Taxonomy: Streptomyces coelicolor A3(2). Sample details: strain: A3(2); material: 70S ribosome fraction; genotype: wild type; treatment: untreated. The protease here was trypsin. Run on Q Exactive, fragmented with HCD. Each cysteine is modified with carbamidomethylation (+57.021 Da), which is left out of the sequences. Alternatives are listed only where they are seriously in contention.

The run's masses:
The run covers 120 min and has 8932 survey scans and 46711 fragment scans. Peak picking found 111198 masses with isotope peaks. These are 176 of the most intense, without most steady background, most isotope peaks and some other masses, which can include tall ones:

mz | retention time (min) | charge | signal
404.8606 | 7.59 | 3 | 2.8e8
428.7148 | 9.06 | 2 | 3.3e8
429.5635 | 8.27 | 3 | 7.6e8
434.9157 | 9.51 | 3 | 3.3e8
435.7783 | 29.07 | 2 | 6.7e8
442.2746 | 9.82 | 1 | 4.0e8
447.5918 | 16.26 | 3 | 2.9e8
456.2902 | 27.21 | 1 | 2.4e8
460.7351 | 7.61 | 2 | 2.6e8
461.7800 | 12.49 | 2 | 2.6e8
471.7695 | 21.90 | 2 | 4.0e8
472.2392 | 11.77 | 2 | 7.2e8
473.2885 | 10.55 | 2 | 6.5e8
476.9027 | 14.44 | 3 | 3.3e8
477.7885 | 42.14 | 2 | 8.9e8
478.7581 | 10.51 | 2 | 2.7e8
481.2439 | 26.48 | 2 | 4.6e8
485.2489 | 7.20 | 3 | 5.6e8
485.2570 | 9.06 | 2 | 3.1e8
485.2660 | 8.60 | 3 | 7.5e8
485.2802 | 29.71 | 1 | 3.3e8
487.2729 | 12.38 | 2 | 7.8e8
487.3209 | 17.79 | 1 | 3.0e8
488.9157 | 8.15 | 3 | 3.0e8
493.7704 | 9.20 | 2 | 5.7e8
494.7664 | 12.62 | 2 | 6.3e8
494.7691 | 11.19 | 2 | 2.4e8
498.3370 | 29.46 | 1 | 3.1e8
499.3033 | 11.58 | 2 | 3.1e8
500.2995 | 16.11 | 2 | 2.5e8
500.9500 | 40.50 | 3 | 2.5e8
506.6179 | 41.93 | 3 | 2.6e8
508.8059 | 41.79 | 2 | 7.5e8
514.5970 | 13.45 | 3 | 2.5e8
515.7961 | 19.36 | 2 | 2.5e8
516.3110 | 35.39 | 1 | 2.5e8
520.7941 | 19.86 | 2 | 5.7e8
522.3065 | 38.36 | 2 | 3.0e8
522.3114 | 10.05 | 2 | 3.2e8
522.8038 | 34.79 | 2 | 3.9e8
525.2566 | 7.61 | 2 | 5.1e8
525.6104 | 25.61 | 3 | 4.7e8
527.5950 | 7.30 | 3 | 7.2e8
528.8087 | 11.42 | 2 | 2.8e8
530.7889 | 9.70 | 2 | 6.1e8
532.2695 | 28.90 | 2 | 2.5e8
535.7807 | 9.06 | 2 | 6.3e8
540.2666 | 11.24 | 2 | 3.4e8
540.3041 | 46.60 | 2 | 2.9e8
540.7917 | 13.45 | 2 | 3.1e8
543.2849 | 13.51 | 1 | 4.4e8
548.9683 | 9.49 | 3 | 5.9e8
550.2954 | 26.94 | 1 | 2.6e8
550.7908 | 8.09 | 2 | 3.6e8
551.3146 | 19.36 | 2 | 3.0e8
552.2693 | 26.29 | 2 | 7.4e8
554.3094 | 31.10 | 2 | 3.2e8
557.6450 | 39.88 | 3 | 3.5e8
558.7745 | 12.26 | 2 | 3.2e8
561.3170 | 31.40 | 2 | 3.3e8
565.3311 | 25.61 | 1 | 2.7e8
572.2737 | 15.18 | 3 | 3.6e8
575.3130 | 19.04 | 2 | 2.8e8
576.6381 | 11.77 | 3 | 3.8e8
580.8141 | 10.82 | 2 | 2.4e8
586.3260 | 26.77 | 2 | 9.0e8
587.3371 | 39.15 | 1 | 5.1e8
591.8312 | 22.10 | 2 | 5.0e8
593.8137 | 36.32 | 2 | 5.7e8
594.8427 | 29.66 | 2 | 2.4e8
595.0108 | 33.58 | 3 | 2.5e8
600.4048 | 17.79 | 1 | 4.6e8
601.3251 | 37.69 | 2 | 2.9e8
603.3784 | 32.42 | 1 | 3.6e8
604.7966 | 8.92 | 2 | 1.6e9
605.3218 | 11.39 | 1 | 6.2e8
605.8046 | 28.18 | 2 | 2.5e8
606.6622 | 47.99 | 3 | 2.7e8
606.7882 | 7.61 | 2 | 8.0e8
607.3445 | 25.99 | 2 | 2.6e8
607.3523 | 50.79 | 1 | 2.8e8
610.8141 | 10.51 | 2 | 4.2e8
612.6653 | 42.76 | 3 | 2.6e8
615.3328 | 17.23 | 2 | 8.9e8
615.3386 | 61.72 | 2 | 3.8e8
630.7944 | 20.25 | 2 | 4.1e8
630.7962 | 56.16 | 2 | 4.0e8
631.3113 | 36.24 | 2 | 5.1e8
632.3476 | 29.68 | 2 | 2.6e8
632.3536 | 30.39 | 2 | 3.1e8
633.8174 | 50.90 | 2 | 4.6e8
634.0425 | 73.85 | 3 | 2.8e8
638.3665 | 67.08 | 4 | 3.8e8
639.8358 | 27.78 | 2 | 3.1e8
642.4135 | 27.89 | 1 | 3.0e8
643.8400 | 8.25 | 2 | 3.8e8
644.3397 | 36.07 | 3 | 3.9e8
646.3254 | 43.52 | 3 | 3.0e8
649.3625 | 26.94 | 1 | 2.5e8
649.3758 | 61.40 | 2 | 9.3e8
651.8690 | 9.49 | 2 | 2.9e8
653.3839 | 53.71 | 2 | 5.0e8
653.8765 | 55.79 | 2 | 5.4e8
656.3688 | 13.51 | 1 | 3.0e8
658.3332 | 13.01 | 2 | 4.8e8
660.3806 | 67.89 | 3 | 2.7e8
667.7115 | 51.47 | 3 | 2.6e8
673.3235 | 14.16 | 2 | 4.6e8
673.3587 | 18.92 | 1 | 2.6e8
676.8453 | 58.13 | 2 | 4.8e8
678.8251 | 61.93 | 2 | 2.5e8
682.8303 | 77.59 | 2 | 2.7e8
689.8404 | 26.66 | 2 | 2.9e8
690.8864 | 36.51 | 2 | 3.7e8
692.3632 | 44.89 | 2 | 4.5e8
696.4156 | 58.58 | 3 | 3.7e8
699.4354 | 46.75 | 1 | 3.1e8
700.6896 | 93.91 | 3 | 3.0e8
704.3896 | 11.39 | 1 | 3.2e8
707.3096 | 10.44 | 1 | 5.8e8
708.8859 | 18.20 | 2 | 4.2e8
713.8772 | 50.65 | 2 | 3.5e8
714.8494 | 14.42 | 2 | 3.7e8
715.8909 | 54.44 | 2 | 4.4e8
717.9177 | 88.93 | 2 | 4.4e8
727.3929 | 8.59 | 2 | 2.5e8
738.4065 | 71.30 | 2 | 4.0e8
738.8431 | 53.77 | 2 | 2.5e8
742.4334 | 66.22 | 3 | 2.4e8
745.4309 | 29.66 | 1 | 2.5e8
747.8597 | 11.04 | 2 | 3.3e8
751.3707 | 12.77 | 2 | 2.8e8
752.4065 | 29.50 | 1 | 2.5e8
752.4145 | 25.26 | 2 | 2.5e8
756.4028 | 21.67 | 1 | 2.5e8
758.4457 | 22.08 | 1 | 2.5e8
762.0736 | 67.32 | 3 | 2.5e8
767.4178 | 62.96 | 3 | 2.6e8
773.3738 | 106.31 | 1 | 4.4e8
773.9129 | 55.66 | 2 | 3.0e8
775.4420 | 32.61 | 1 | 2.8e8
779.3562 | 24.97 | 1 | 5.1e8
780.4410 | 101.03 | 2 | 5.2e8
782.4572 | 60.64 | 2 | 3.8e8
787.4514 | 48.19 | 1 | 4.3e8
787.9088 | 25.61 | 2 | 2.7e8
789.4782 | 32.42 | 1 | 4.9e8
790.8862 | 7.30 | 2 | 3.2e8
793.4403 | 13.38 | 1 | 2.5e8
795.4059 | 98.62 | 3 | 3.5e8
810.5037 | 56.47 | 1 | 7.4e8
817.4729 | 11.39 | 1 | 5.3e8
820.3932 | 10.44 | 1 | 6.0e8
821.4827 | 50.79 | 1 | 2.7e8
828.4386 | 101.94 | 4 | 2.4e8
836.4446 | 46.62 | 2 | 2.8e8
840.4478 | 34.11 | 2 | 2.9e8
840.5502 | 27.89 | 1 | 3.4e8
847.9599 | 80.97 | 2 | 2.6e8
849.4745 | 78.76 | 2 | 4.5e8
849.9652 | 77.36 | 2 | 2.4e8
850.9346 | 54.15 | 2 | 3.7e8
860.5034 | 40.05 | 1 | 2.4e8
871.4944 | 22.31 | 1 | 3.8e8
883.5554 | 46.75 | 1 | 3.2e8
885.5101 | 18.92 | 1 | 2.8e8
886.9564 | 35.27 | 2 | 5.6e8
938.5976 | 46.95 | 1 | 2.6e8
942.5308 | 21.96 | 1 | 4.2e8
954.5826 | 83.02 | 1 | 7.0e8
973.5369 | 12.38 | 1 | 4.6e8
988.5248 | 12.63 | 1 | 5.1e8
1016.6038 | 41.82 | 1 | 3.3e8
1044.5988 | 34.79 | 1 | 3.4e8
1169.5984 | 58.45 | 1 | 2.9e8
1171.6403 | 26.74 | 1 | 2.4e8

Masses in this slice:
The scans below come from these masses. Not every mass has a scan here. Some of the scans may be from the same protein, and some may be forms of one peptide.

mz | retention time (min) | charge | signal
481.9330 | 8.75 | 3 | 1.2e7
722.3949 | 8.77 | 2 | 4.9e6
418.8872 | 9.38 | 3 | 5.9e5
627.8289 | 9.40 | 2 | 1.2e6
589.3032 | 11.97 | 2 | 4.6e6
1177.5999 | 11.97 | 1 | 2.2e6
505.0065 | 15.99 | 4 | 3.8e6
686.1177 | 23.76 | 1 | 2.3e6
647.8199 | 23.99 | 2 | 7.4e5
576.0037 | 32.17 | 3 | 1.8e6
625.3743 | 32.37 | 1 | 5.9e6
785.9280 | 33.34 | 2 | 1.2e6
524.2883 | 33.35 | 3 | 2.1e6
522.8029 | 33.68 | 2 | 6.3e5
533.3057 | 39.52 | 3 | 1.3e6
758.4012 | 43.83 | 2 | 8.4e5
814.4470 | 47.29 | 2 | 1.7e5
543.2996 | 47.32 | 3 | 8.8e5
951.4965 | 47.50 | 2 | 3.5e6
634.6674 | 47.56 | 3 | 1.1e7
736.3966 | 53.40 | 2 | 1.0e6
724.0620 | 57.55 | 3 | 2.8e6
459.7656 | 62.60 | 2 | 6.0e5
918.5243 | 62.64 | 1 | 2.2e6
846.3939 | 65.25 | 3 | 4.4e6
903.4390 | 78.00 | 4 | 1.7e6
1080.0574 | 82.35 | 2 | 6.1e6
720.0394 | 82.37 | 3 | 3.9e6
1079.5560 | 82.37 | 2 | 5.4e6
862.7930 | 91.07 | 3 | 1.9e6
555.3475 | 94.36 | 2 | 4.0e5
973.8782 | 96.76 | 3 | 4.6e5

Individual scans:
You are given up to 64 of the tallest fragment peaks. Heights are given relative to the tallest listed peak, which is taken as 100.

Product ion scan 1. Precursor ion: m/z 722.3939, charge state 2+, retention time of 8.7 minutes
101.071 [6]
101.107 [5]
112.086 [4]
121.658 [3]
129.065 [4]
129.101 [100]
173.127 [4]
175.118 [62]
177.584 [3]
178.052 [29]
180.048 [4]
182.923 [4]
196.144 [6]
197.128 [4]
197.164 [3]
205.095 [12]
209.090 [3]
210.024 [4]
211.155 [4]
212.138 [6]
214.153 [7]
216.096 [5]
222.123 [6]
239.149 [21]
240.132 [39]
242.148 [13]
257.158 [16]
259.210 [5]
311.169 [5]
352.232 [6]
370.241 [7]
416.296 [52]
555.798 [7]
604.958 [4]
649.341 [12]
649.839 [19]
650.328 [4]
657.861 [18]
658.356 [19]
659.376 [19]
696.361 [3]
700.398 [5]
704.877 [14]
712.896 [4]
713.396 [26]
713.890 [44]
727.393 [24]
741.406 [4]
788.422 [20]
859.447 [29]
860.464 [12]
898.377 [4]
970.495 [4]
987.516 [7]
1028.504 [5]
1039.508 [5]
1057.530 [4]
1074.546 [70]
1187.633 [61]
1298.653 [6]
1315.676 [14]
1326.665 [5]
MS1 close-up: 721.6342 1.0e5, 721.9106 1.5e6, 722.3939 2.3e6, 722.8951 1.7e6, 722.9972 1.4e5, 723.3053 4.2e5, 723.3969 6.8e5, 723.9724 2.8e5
Best candidate: KQLSQAEQDKLR
ID confidence: confident
Competing matches: n/a
Marked peaks: immonium Q = 101.07, a1 = 101.11, immonium R-NH3 = 112.09, y1 = 175.12, internal QL-CO = 214.15, internal SQ = 216.10, b2-H2O = 239.15, b2-NH3 = 240.13, internal QL = 242.15, b2 = 257.16, b3-H2O = 352.23, b3 = 370.24, y3 = 416.30, y11-H2O^2 = 649.34, y11-NH3^2 = 649.84, y11^2 = 658.36, y5 = 659.38, p-H2O^2 = 713.40, p-NH3^2 = 713.89, y6 = 788.42, y7 = 859.45, y8-NH3 = 970.50, y8 = 987.52, b9 = 1028.50, y9-NH3 = 1057.53, y9 = 1074.55, y10 = 1187.63, y11-NH3 = 1298.65, y11 = 1315.68

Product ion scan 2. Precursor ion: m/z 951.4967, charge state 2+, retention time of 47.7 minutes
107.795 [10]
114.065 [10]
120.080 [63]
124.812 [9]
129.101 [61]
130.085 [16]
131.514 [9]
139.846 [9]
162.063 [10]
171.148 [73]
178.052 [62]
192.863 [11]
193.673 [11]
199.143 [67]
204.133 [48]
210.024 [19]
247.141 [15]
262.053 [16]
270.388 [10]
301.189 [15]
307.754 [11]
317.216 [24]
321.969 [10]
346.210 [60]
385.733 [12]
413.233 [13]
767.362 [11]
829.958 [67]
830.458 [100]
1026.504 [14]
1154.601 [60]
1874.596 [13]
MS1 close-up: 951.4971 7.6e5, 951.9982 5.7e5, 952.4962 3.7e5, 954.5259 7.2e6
Best candidate: VVFVSTDPERDTPAALGK
ID confidence: probable
Competing matches: n/a
Marked peaks: immonium F = 120.08, y1-H2O = 129.10, y1-NH3 = 130.09, a2 = 171.15, b2 = 199.14, y2 = 204.13, internal VF = 247.14, y3 = 317.22, b3 = 346.21, y11 = 1154.60

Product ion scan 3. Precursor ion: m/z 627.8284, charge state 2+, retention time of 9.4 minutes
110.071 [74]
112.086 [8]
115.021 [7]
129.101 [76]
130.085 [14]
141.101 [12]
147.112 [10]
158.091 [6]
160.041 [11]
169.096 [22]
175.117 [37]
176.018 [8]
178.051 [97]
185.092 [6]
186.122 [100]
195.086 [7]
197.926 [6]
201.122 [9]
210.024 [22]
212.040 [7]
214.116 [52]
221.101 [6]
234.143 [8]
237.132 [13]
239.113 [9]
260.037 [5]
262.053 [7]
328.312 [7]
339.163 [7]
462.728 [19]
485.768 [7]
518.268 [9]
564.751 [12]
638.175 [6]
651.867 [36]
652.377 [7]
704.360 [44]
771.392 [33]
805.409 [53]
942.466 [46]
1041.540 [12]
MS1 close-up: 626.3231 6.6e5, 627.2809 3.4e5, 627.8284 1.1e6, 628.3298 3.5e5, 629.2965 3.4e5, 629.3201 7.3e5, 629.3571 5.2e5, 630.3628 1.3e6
Best candidate: NVVHTSVGGTGAR
ID confidence: confident
Competing matches: n/a
Marked peaks: immonium H = 110.07, immonium R-NH3 = 112.09, y1-NH3 = 158.09, y1 = 175.12, a2 = 186.12, b2 = 214.12, internal HT-H2O = 221.10, internal VH = 237.13, internal HT = 239.11, y10-H2O^2 = 462.73, y6 = 518.27, y8 = 704.36, y9 = 805.41, y10 = 942.47, y11 = 1041.54

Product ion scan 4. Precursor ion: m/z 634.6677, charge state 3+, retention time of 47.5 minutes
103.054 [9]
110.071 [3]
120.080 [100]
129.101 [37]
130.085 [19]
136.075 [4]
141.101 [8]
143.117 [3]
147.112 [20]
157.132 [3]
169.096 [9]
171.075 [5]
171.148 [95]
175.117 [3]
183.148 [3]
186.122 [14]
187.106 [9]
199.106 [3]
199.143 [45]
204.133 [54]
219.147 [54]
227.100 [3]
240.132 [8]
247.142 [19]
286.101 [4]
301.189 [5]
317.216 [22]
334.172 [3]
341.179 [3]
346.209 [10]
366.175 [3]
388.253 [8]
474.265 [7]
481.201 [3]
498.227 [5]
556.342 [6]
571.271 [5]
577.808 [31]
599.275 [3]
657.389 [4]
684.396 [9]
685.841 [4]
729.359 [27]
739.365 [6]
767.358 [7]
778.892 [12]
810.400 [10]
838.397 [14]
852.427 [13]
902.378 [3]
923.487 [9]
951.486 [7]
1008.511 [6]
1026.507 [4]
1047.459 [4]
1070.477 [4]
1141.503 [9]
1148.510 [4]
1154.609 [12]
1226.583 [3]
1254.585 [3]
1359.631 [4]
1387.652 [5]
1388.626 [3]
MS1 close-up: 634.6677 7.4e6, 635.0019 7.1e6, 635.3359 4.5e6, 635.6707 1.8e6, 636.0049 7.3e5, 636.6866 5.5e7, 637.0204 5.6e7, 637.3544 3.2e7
The same neutral mass as scan 2, in a different charge state and at about the same time. Shared peaks include that scan's b2, b3, y2, y3 and y11.
Best candidate: VVFVSTDPERDTPAALGK
ID confidence: confident
Competing matches: n/a
Marked peaks: immonium F = 120.08, y1-H2O = 129.10, y1-NH3 = 130.09, internal PA-CO = 141.10, y1 = 147.11, internal PA = 169.10, a2 = 171.15, y2-H2O = 186.12, y2-NH3 = 187.11, internal TP = 199.11, b2 = 199.14, y2 = 204.13, internal VF-CO = 219.15, internal PE = 227.10, internal PAA = 240.13, internal VF = 247.14, y3 = 317.22, internal FVS = 334.17, internal TPAA = 341.18, b3 = 346.21, y4 = 388.25, internal DPER = 498.23, y6 = 556.34, y11^2 = 577.81, internal PERDT = 599.28, y7 = 657.39, y13^2 = 685.84, y14^2 = 729.36, y15^2 = 778.89, y16^2 = 852.43, y11 = 1154.61

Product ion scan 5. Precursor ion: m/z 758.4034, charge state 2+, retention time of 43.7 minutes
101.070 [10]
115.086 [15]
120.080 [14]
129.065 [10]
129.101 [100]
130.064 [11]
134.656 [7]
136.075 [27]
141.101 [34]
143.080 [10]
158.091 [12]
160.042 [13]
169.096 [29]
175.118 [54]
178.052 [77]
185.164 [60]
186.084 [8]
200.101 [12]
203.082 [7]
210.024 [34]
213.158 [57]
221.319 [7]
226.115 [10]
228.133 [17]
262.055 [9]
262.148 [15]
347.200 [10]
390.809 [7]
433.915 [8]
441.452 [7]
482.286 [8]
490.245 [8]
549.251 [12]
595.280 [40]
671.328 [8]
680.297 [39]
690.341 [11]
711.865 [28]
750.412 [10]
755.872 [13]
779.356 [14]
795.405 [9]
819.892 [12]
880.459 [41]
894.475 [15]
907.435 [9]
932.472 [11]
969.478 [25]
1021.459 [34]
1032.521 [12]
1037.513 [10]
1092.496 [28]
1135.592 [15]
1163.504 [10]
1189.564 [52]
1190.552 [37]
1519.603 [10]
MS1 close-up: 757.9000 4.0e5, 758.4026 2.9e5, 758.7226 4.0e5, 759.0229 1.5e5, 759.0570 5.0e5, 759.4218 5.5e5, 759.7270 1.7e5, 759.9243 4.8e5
Best candidate: VIIPAGGQVMSDTAR isolated at M+1
ID confidence: confident
Competing matches: n/a
Marked peaks: immonium Q = 101.07, y1-NH3 = 158.09, y1 = 175.12, a2 = 185.16, internal AGG = 186.08, b2 = 213.16, internal PAG = 226.12, y3 = 347.20, y5 = 549.25, y12^2 = 595.28, y6 = 680.30, y7 = 779.36, y8 = 907.44, y10 = 1021.46, y11 = 1092.50, y12 = 1189.56

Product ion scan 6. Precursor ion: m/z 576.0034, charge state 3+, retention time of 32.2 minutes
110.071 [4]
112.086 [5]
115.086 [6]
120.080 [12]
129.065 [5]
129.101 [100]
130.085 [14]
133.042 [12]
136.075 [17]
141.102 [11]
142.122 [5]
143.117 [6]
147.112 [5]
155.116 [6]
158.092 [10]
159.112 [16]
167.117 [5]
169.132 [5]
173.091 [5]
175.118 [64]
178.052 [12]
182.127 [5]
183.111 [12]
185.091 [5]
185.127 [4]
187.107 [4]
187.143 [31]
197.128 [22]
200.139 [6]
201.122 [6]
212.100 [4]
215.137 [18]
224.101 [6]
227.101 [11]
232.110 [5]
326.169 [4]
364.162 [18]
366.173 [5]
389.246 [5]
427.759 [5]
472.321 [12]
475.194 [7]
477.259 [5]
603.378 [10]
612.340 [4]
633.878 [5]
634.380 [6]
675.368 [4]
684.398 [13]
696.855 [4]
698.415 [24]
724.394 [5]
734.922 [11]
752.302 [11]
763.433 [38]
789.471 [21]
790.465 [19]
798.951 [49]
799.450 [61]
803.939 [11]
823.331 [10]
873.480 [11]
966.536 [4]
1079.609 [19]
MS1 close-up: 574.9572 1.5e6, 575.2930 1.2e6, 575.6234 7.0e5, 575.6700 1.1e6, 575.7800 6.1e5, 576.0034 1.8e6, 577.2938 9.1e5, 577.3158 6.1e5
Best candidate: KAGTTAVLERPEVVVR isolated at M+1
ID confidence: confident
Competing matches: n/a
Marked peaks: immonium R-NH3 = 112.09, b3-H2O^2 = 120.08, y1-NH3 = 158.09, y1 = 175.12, b2-H2O = 182.13, b2-NH3 = 183.11, b2 = 200.14, internal PEV = 326.17, y7^2 = 427.76, y4 = 472.32, y11^2 = 633.88, y11^2 M+1 = 634.38, y12^2 = 684.40, y6 = 698.42, y13^2 = 734.92, y14^2 = 763.43, y15^2 = 798.95, y15^2 M+1 = 799.45, y8-NH3 = 966.54, y9-NH3 = 1079.61

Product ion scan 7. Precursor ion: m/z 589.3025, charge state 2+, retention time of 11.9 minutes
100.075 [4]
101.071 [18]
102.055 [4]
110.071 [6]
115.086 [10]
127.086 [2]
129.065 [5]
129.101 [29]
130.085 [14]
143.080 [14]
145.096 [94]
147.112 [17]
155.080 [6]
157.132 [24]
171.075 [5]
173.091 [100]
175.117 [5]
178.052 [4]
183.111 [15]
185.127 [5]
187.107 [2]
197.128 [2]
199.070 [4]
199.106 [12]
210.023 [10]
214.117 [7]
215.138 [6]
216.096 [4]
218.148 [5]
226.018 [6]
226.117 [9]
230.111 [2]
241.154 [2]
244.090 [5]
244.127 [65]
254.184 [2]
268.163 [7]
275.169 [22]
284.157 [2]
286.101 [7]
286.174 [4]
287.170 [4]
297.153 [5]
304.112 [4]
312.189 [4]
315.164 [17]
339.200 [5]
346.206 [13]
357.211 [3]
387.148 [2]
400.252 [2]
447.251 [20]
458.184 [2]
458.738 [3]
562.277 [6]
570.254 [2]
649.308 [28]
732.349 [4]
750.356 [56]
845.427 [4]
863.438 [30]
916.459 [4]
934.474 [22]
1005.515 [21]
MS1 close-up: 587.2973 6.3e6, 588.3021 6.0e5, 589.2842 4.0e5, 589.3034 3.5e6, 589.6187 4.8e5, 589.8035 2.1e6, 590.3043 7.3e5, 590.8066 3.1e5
Best candidate: TAAALTSDTAGAK
ID confidence: confident
Competing matches: n/a
Marked peaks: internal AG-CO = 101.07, internal AA-CO = 115.09, internal AG = 129.07, y1-H2O = 129.10, y1-NH3 = 130.09, internal AA = 143.08, a2 = 145.10, y1 = 147.11, b2-H2O = 155.08, internal AL-CO = 157.13, b2 = 173.09, internal AL = 185.13, internal LT-H2O = 197.13, internal AAA = 214.12, internal LT = 215.14, y2 = 218.15, b3-H2O = 226.12, internal TAG = 230.11, b3 = 244.13, internal ALT-H2O = 268.16, y3 = 275.17, internal TSD-H2O = 286.10, internal ALT = 286.17, a4 = 287.17, b4-H2O = 297.15, internal TSD = 304.11, b4 = 315.16, y4 = 346.21, internal AALT = 357.21, y5 = 447.25, y10-H2O^2 = 458.74, y6 = 562.28, y7 = 649.31, y8-H2O = 732.35, y8 = 750.36, y9-H2O = 845.43, y9 = 863.44, y10-H2O = 916.46, y10 = 934.47, y11 = 1005.52

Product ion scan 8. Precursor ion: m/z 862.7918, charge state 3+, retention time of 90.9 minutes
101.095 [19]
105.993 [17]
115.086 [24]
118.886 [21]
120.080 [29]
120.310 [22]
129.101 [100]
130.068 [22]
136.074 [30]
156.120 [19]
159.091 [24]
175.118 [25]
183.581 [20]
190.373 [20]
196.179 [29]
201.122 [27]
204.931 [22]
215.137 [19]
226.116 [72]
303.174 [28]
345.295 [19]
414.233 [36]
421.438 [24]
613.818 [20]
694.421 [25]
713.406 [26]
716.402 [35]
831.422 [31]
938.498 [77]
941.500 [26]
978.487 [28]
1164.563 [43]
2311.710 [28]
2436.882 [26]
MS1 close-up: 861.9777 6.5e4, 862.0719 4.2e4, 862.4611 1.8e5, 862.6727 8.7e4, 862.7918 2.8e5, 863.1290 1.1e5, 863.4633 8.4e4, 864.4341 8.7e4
Best candidate: WLKGIDPQIVGLTGEFDTIQAGAR isolated at M+1
ID confidence: probable
Competing matches: n/a
Marked peaks: immonium F = 120.08, immonium W = 159.09, y1 = 175.12, y3 = 303.17, internal KGID = 414.23, b6 = 713.41, y7 = 716.40, y8 = 831.42, b8 = 938.50, y9 = 978.49, y11 = 1164.56

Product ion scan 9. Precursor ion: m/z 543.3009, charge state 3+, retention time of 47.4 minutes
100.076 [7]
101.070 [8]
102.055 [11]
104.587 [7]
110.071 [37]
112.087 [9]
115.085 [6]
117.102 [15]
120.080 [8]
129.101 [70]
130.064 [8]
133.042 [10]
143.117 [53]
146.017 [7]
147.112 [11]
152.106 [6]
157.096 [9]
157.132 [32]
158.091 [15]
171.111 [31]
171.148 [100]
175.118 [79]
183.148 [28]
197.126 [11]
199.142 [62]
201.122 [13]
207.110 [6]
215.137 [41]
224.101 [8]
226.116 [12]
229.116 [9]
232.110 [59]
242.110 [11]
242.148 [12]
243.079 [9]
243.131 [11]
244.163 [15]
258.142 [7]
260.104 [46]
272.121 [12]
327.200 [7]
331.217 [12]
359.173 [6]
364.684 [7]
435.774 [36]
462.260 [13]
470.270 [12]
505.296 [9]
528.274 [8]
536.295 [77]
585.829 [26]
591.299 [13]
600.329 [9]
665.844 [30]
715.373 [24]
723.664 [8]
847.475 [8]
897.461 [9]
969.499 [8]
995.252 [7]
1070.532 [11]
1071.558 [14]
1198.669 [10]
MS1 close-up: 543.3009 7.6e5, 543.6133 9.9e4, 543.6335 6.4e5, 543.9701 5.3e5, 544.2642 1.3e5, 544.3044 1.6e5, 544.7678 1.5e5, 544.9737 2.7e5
Best candidate: VVVCVPSGITGVERR
ID confidence: probable
Competing matches: n/a
Marked peaks: immonium E = 102.06, immonium R-NH3 = 112.09, immonium C(cam) = 133.04, y1-NH3 = 158.09, a2 = 171.15, y1 = 175.12, b2 = 199.14, internal PSG-H2O = 224.10, internal PSG = 242.11, internal SGI = 258.14, y2 = 331.22, internal VVC = 359.17, y10^2 = 536.30, y11^2 = 585.83, y12^2 = 665.84, y13^2 = 715.37

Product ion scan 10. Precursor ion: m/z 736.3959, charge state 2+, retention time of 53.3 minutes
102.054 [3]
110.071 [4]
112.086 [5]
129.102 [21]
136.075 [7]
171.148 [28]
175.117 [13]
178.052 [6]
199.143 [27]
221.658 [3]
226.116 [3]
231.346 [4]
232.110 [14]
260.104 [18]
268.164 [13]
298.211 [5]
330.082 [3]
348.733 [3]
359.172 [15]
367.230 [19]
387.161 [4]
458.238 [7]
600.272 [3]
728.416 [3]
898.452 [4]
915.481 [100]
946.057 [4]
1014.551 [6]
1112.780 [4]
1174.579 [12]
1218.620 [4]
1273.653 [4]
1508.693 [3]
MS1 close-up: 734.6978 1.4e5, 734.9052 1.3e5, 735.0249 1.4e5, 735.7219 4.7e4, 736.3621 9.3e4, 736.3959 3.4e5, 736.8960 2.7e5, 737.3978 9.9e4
Best candidate: VVVCVPSGITGVER
ID confidence: probable
Competing matches: n/a
Marked peaks: immonium E = 102.05, immonium R-NH3 = 112.09, a2 = 171.15, y1 = 175.12, b2 = 199.14, internal VC-CO = 232.11, internal VC = 260.10, b3 = 298.21, internal VVC = 359.17, b4 = 458.24, y9-NH3 = 898.45, y9 = 915.48, y10 = 1014.55, y11 = 1174.58, y12 = 1273.65

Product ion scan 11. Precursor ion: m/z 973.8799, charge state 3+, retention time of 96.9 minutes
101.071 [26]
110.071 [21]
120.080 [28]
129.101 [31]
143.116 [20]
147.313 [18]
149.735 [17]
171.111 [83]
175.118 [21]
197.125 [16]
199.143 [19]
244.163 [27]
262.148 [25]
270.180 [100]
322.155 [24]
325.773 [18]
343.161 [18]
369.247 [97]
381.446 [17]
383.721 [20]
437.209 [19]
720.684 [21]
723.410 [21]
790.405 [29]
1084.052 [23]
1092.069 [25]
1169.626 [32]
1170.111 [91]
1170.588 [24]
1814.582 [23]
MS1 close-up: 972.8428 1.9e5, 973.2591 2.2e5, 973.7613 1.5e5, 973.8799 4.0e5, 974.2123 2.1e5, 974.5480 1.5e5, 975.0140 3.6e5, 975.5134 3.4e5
Best candidate: AVVVVLGVNDVLNSPELADRDAILTGLR isolated at M+1
ID confidence: unlikely
Competing matches: AVVVVLGVNDVLN[+0.9840]SPELADRDAILTGLR - unlikely; AVVVVLGVN[+0.9840]DVLNSPELADRDAILTGLR - unlikely
Marked peaks (first sequence): a2 = 143.12, b2 = 171.11, y1 = 175.12, b3 = 270.18, b4 = 369.25, y22^2 = 1169.63

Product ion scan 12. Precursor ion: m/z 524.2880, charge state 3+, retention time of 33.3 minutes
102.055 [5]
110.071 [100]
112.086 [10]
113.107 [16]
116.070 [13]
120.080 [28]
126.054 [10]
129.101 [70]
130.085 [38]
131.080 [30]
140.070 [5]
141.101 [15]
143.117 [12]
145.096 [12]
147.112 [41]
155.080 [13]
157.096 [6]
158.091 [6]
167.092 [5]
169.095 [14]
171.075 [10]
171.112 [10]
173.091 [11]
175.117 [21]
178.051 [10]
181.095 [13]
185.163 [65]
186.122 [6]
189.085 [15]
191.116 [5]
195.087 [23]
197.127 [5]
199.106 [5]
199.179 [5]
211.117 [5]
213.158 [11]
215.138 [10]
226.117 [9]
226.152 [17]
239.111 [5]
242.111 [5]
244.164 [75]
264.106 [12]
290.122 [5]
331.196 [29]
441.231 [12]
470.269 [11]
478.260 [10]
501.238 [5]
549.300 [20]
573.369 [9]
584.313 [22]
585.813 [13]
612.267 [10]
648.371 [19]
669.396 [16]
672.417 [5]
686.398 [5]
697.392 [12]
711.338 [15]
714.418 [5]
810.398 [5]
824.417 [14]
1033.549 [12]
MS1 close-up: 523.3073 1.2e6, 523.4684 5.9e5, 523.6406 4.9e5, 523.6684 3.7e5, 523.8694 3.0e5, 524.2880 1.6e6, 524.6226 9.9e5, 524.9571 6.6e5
Best candidate: IVSTHGTQVVAFSPK
ID confidence: confident
Competing matches: n/a
Marked peaks: immonium H = 110.07, immonium F = 120.08, y1-H2O = 129.10, y1-NH3 = 130.09, internal VA-CO = 143.12, y1 = 147.11, y3-H2O^2 = 157.10, internal HG-CO = 167.09, internal ST-H2O = 171.08, internal VA = 171.11, a2 = 185.16, internal ST = 189.09, internal HG = 195.09, internal TH-CO = 211.12, b2 = 213.16, y2-H2O = 226.15, internal TH = 239.11, y2 = 244.16, y3 = 331.20, y4 = 478.26, y5 = 549.30, y11^2 = 585.81, y6 = 648.37, b8 = 824.42, y10 = 1033.55

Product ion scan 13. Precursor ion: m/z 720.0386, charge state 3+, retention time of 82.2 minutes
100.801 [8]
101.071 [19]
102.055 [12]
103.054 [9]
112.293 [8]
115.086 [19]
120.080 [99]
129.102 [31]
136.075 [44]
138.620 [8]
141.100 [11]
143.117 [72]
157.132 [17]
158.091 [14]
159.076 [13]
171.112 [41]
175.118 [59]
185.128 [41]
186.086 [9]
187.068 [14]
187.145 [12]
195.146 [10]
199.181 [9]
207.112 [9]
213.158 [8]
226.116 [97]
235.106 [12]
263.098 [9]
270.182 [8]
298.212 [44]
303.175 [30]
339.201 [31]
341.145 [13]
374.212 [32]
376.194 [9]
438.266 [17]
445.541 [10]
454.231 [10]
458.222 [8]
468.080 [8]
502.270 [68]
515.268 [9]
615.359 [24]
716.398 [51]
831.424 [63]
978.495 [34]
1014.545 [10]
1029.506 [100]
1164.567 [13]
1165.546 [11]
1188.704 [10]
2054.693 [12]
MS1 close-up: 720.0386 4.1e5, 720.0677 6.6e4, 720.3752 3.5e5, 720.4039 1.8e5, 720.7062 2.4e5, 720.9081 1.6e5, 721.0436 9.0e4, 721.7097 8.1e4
Best candidate: GIDPQIVGLTGEFDTIQAGAR
ID confidence: confident
Competing matches: n/a
Marked peaks: immonium Q = 101.07, immonium E = 102.06, immonium F = 120.08, a2 = 143.12, y1-NH3 = 158.09, internal TG = 159.08, b2 = 171.11, y1 = 175.12, internal GE = 187.07, internal IV = 213.16, internal PQ = 226.12, internal IVG = 270.18, y3 = 303.18, internal PQI = 339.20, internal DPQ = 341.15, y4 = 374.21, internal PQIV = 438.27, internal DTIQ = 458.22, y5 = 502.27, y6 = 615.36, y7 = 716.40, y8 = 831.42, y9 = 978.50, y11 = 1164.57

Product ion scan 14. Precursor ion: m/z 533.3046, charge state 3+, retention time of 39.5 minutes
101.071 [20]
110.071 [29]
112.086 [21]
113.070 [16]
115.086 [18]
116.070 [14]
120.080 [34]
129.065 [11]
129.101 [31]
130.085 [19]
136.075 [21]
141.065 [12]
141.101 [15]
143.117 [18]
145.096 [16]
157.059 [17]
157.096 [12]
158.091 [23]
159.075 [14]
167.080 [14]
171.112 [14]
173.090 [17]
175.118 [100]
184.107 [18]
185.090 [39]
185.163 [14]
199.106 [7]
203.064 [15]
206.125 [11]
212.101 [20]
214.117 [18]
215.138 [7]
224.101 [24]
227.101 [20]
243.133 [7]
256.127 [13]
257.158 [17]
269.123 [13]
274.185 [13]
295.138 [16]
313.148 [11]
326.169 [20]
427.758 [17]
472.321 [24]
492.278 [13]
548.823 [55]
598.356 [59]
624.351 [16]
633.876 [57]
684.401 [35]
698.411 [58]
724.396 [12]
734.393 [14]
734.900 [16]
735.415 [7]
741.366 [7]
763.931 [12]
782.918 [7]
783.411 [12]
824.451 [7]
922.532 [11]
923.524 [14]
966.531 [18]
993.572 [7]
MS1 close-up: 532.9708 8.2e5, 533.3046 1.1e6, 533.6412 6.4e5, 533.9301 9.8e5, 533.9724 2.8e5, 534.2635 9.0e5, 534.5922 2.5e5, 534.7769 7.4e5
Best candidate: AGTTAVLERPEVVVR isolated at M+1
ID confidence: confident
Competing matches: n/a
Marked peaks: a2 = 101.07, immonium R-NH3 = 112.09, b2 = 129.07, internal GT-H2O = 141.07, internal AV-CO = 143.12, internal TA-CO = 145.10, y1-NH3 = 158.09, internal GT = 159.08, internal AV = 171.11, internal TA = 173.09, y1 = 175.12, internal PE-CO = 199.11, b3-H2O = 212.10, internal LE-CO = 215.14, internal PE = 227.10, internal LE = 243.13, y2-NH3 = 257.16, y2 = 274.19, b4-H2O = 313.15, internal PEV = 326.17, y7^2 = 427.76, y4 = 472.32, y8^2 = 492.28, y9^2 = 548.82, y10^2 = 598.36, y11^2 = 633.88, y12^2 = 684.40, y6 = 698.41, y8-NH3 = 966.53

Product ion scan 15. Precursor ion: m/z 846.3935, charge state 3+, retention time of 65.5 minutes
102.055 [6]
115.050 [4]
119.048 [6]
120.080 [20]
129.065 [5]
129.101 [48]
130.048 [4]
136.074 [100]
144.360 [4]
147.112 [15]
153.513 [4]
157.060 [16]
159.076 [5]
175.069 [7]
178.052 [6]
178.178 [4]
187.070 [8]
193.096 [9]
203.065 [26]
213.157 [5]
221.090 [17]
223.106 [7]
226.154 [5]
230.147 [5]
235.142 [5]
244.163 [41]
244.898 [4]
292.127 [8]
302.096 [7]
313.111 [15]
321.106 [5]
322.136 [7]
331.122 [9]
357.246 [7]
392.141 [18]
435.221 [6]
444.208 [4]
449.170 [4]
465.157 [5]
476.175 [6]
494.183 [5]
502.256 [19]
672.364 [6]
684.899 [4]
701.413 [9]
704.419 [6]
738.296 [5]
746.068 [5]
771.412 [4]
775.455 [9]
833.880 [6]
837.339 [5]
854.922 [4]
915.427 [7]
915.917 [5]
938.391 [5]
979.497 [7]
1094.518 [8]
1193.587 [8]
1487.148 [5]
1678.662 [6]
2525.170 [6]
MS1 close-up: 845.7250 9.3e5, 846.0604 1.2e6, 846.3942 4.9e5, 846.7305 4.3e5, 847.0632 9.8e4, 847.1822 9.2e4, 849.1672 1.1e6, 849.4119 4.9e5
Best candidate: SDAGYVLYGEDATVDDYTKDLPK isolated at M+2
ID confidence: confident
Competing matches: n/a
Marked peaks: immonium E = 102.06, internal AG = 129.07, y1-H2O = 129.10, immonium Y = 136.07, y1 = 147.11, internal DA-CO = 159.08, a2 = 175.07, internal DA = 187.07, internal GY-CO = 193.10, b2 = 203.07, internal VL = 213.16, internal GY = 221.09, y2-H2O = 226.15, internal TK = 230.15, y2 = 244.16, internal AGY = 292.13, internal GED = 302.10, b4-H2O = 313.11, b4 = 331.12, y3 = 357.25, internal YGED = 465.16, b5-H2O = 476.18, b5 = 494.18, y6 = 701.41, y15^2 = 833.88, y16^2 = 915.43, y8 = 979.50, y9 = 1094.52, y10 = 1193.59

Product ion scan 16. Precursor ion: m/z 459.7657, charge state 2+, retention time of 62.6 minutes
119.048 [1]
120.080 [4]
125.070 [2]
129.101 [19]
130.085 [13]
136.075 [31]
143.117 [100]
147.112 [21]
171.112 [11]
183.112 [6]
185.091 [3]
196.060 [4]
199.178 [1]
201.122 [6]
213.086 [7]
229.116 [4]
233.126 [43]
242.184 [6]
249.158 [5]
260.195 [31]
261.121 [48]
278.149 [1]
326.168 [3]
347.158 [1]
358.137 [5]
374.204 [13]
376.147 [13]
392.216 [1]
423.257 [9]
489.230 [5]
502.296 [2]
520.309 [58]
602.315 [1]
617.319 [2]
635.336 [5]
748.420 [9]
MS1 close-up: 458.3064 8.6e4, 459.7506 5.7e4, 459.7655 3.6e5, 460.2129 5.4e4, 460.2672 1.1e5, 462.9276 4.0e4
Best candidate: GLLDPYLK
ID confidence: confident
Competing matches: n/a
Marked peaks: y1-H2O = 129.10, y1-NH3 = 130.09, immonium Y = 136.08, a2 = 143.12, y1 = 147.11, b2 = 171.11, internal DP-CO = 185.09, internal LD-CO = 201.12, internal DP = 213.09, internal LD = 229.12, internal PY-CO = 233.13, y2-H2O = 242.18, y2 = 260.20, internal PY = 261.12, internal LDP = 326.17, internal PYL = 374.20, internal DPY = 376.15, y3 = 423.26, internal LDPY = 489.23, y4-H2O = 502.30, y4 = 520.31, y5-H2O = 617.32, y5 = 635.34, y6 = 748.42

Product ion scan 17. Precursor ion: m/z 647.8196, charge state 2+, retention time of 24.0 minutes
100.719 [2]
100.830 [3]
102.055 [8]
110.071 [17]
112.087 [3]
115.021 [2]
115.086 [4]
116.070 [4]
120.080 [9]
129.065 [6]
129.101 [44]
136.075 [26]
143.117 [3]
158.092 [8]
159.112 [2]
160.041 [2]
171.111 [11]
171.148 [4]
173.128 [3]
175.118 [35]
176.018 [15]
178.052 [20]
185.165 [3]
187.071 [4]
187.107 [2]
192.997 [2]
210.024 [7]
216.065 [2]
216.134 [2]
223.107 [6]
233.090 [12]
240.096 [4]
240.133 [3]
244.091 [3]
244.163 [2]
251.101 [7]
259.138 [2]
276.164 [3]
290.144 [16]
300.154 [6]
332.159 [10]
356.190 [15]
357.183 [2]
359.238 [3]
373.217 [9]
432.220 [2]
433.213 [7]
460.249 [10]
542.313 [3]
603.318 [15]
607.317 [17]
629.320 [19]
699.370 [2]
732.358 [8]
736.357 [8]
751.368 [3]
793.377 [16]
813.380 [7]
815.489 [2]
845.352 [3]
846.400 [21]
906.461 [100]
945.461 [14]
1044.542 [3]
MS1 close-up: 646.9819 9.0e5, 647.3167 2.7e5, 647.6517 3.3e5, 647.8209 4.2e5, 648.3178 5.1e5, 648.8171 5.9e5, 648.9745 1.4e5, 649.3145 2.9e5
Best candidate: YSVVNEGISGNR
ID confidence: confident
Competing matches: n/a
Marked peaks: immonium E = 102.06, immonium R-NH3 = 112.09, immonium Y = 136.08, y1-NH3 = 158.09, y1 = 175.12, a2 = 223.11, b2-H2O = 233.09, b2 = 251.10, internal EGI = 300.15, b3-H2O = 332.16, y4 = 433.21, y6 = 603.32, y7 = 732.36, y8 = 846.40, y9 = 945.46, y10 = 1044.54

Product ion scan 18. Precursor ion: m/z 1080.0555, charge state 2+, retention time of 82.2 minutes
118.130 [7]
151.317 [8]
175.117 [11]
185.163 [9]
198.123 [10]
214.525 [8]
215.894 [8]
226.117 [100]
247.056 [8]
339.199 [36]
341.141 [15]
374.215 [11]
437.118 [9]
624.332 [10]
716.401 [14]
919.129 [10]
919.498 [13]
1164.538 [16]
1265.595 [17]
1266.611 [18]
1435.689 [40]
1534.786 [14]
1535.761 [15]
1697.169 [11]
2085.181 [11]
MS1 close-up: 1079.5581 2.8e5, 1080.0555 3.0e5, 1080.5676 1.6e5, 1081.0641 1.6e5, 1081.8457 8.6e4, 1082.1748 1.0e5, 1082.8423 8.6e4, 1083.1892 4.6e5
Best candidate: GIDPQIVGLTGEFDTIQAGAR isolated at M+1
ID confidence: probable
Competing matches: n/a
Marked peaks: y1 = 175.12, internal PQI = 339.20, internal DPQ = 341.14, y4 = 374.22, b6 = 624.33, y7 = 716.40, y11 = 1164.54, y12 = 1265.60, y14 = 1435.69, y15 = 1534.79

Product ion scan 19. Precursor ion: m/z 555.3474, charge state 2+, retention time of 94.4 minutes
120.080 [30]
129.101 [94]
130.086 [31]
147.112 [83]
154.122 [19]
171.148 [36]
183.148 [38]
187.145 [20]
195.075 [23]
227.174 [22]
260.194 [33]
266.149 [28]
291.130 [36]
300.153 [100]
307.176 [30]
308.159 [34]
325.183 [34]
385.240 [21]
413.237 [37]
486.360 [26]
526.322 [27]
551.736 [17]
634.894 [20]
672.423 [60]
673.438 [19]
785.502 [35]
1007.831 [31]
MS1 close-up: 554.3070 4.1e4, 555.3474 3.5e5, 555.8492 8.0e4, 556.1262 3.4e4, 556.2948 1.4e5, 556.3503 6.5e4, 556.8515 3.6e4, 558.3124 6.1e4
Best candidate: NPLIADLLLK
ID confidence: confident
Competing matches: n/a
Marked peaks: y1-H2O = 129.10, y1-NH3 = 130.09, y1 = 147.11, b2-NH3 = 195.08, y2 = 260.19, internal IAD = 300.15, b3-H2O = 307.18, b3-NH3 = 308.16, b3 = 325.18, internal LIAD = 413.24, y4 = 486.36, y6 = 672.42, y7 = 785.50

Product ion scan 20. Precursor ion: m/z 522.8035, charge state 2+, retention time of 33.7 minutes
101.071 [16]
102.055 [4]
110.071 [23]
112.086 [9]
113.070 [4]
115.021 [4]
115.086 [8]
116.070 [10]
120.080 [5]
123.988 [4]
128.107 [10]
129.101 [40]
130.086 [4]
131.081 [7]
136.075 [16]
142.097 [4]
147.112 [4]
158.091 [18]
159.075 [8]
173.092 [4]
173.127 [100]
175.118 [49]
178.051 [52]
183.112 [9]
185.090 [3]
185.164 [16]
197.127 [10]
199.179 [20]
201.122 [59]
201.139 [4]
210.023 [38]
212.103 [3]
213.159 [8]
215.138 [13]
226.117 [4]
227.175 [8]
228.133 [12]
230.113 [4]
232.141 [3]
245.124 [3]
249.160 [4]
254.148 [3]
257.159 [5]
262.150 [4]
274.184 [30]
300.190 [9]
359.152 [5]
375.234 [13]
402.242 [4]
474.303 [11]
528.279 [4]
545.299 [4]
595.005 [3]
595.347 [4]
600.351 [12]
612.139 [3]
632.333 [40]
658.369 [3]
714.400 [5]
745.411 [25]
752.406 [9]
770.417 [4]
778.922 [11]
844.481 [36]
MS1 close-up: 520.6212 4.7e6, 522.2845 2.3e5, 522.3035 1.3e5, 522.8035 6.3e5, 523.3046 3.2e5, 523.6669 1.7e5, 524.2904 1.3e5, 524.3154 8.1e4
Best candidate: TVVISAAEVR
ID confidence: confident
Competing matches: n/a
Marked peaks: immonium E = 102.06, immonium R-NH3 = 112.09, internal SA-CO = 131.08, y1-NH3 = 158.09, internal SA = 159.08, a2 = 173.13, y1 = 175.12, b2-H2O = 183.11, internal VI-CO = 185.16, b2 = 201.12, internal SAA-H2O = 212.10, internal VI = 213.16, internal SAA = 230.11, y2-NH3 = 257.16, y2 = 274.18, b3 = 300.19, internal SAAE = 359.15, y5-NH3 = 528.28, y5 = 545.30, y6 = 632.33, y7 = 745.41, y8 = 844.48

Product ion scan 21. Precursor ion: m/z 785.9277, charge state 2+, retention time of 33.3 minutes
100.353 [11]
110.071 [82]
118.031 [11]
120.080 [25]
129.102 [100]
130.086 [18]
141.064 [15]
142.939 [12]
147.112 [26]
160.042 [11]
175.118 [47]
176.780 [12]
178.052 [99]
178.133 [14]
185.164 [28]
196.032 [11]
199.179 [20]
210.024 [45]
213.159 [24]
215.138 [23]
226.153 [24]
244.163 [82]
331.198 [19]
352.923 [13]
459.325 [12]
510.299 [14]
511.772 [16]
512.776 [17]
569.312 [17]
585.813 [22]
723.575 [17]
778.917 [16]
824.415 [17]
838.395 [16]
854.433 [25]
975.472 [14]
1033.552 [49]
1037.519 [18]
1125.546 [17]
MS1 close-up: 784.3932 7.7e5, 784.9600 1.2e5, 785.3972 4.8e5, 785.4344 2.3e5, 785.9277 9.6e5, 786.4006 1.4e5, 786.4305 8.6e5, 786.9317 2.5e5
Same neutral mass as scan 12, in a different charge state and at about the same time. Recurring here: that scan's b2, b8, y1, y2, y3, y10 and y11^2.
Best candidate: IVSTHGTQVVAFSPK
ID confidence: confident
Competing matches: n/a
Marked peaks: immonium H = 110.07, immonium F = 120.08, y1-H2O = 129.10, y1-NH3 = 130.09, y1 = 147.11, a2 = 185.16, b2 = 213.16, y2-H2O = 226.15, y2 = 244.16, y3 = 331.20, b10^2 = 511.77, y11^2 = 585.81, b8 = 824.42, y10 = 1033.55

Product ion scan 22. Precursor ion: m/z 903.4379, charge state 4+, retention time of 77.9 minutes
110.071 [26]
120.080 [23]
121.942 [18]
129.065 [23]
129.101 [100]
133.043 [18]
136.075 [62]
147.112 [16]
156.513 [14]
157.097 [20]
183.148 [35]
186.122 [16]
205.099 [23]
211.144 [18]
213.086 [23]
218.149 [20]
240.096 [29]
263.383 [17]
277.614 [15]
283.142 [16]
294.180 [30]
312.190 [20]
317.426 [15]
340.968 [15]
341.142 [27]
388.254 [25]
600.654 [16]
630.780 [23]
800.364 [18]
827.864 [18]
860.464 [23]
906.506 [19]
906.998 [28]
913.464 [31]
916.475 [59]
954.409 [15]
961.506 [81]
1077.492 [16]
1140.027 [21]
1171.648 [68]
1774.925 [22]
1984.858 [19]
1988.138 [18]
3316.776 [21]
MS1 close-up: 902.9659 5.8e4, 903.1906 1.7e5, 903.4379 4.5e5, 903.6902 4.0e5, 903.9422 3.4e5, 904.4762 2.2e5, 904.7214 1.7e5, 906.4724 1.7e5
Best candidate: EQTAGKPTLIYFGYTHCPDVCPLTMNNIAVAK isolated at M+1
ID confidence: possible
Competing matches: n/a
Marked peaks: immonium H = 110.07, immonium F = 120.08, y1-H2O = 129.10, immonium C(cam) = 133.04, immonium Y = 136.08, y1 = 147.11, y2 = 218.15, b2-H2O = 240.10, internal PTL-H2O = 294.18, internal PTL = 312.19, b3-H2O = 341.14, y4 = 388.25, y8 = 860.46, y9 = 961.51, y11 = 1171.65

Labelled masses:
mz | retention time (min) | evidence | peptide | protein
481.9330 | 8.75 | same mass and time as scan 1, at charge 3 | KQLSQAEQDKLR | Secreted protein (Q93J40)
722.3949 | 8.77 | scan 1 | KQLSQAEQDKLR | Secreted protein (Q93J40)
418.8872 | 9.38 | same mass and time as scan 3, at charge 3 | NVVHTSVGGTGAR | Secreted protein (Q9KZR1)
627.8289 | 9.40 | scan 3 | NVVHTSVGGTGAR | Secreted protein (Q9KZR1)
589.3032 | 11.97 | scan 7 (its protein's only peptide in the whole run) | TAAALTSDTAGAK | Cytochrome biogenesis related protein (Q9F2R4) (rests on one peptide)
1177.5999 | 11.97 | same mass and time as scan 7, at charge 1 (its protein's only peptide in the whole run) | TAAALTSDTAGAK | Cytochrome biogenesis related protein (Q9F2R4) (rests on one peptide)
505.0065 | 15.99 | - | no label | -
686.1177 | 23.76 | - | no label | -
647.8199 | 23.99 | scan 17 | YSVVNEGISGNR | Secreted protein (Q9KZR1)
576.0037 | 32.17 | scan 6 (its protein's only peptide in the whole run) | KAGTTAVLERPEVVVR isolated at M+1 | Cytochrome biogenesis related protein (Q9F2R4) (rests on one peptide)
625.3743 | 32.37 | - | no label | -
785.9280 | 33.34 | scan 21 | IVSTHGTQVVAFSPK | Secreted protein (Q93J40)
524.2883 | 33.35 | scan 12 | IVSTHGTQVVAFSPK | Secreted protein (Q93J40)
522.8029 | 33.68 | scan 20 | TVVISAAEVR | mreB
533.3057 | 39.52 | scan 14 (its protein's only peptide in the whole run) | AGTTAVLERPEVVVR isolated at M+1 | Cytochrome biogenesis related protein (Q9F2R4) (rests on one peptide)
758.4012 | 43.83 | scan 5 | VIIPAGGQVMSDTAR isolated at M+1 | Secreted protein (Q9KZR1)
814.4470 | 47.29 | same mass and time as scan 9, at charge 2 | VVVCVPSGITGVERR | mreB
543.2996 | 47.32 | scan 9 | VVVCVPSGITGVERR | mreB
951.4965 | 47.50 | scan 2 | VVFVSTDPERDTPAALGK | Secreted protein (Q93J40)
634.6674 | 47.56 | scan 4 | VVFVSTDPERDTPAALGK | Secreted protein (Q93J40)
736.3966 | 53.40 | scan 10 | VVVCVPSGITGVER | mreB
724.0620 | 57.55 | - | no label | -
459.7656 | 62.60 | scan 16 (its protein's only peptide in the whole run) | GLLDPYLK | Lsr2-like protein (Q9X8N1) (rests on one peptide)
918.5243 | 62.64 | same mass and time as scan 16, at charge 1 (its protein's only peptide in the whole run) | GLLDPYLK | Lsr2-like protein (Q9X8N1) (rests on one peptide)
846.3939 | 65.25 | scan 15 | SDAGYVLYGEDATVDDYTKDLPK isolated at M+2 | Secreted protein (Q93J40)
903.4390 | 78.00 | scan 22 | EQTAGKPTLIYFGYTHCPDVCPLTMNNIAVAK isolated at M+1 (uncertain) | Secreted protein (Q93J40), if the peptide is right
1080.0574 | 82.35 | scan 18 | GIDPQIVGLTGEFDTIQAGAR isolated at M+1 | Secreted protein (Q93J40)
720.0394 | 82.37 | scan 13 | GIDPQIVGLTGEFDTIQAGAR | Secreted protein (Q93J40)
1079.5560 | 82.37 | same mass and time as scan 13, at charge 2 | GIDPQIVGLTGEFDTIQAGAR | Secreted protein (Q93J40)
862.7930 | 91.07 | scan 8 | WLKGIDPQIVGLTGEFDTIQAGAR isolated at M+1 | Secreted protein (Q93J40)
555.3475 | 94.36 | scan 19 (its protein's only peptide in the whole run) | NPLIADLLLK | gatD (rests on one peptide)
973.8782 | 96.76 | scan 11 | AVVVVLGVNDVLNSPELADRDAILTGLR isolated at M+1 (only a guess) | Secreted protein (Q9KZR1), if the peptide is right

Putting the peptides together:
- Scans 1, 2, 4, 8, 12, 13, 15, 18 and 21: 6 peptides of Secreted protein (SCO3966, Q93J40). These scans cover residues 102-155 and 172-209 of its 216 residues. Scan 22 may belong here too.
- Scans 3, 5 and 17: 3 peptides of Secreted protein (SCO2892, Q9KZR1). These scans cover residues 95-107, 153-167 and 281-292 of its 454 residues. Scan 11 may belong here too.
- Scans 6, 7 and 14: 3 peptides of Cytochrome biogenesis related protein (SCO4475, Q9F2R4). These scans cover residues 54-66 and 79-94 of its 380 residues.
- Scans 9, 10 and 20: 3 peptides of Cell shape-determining protein MreB (mreB, Q9L1G6). These scans cover residues 104-118 and 242-251 of its 343 residues.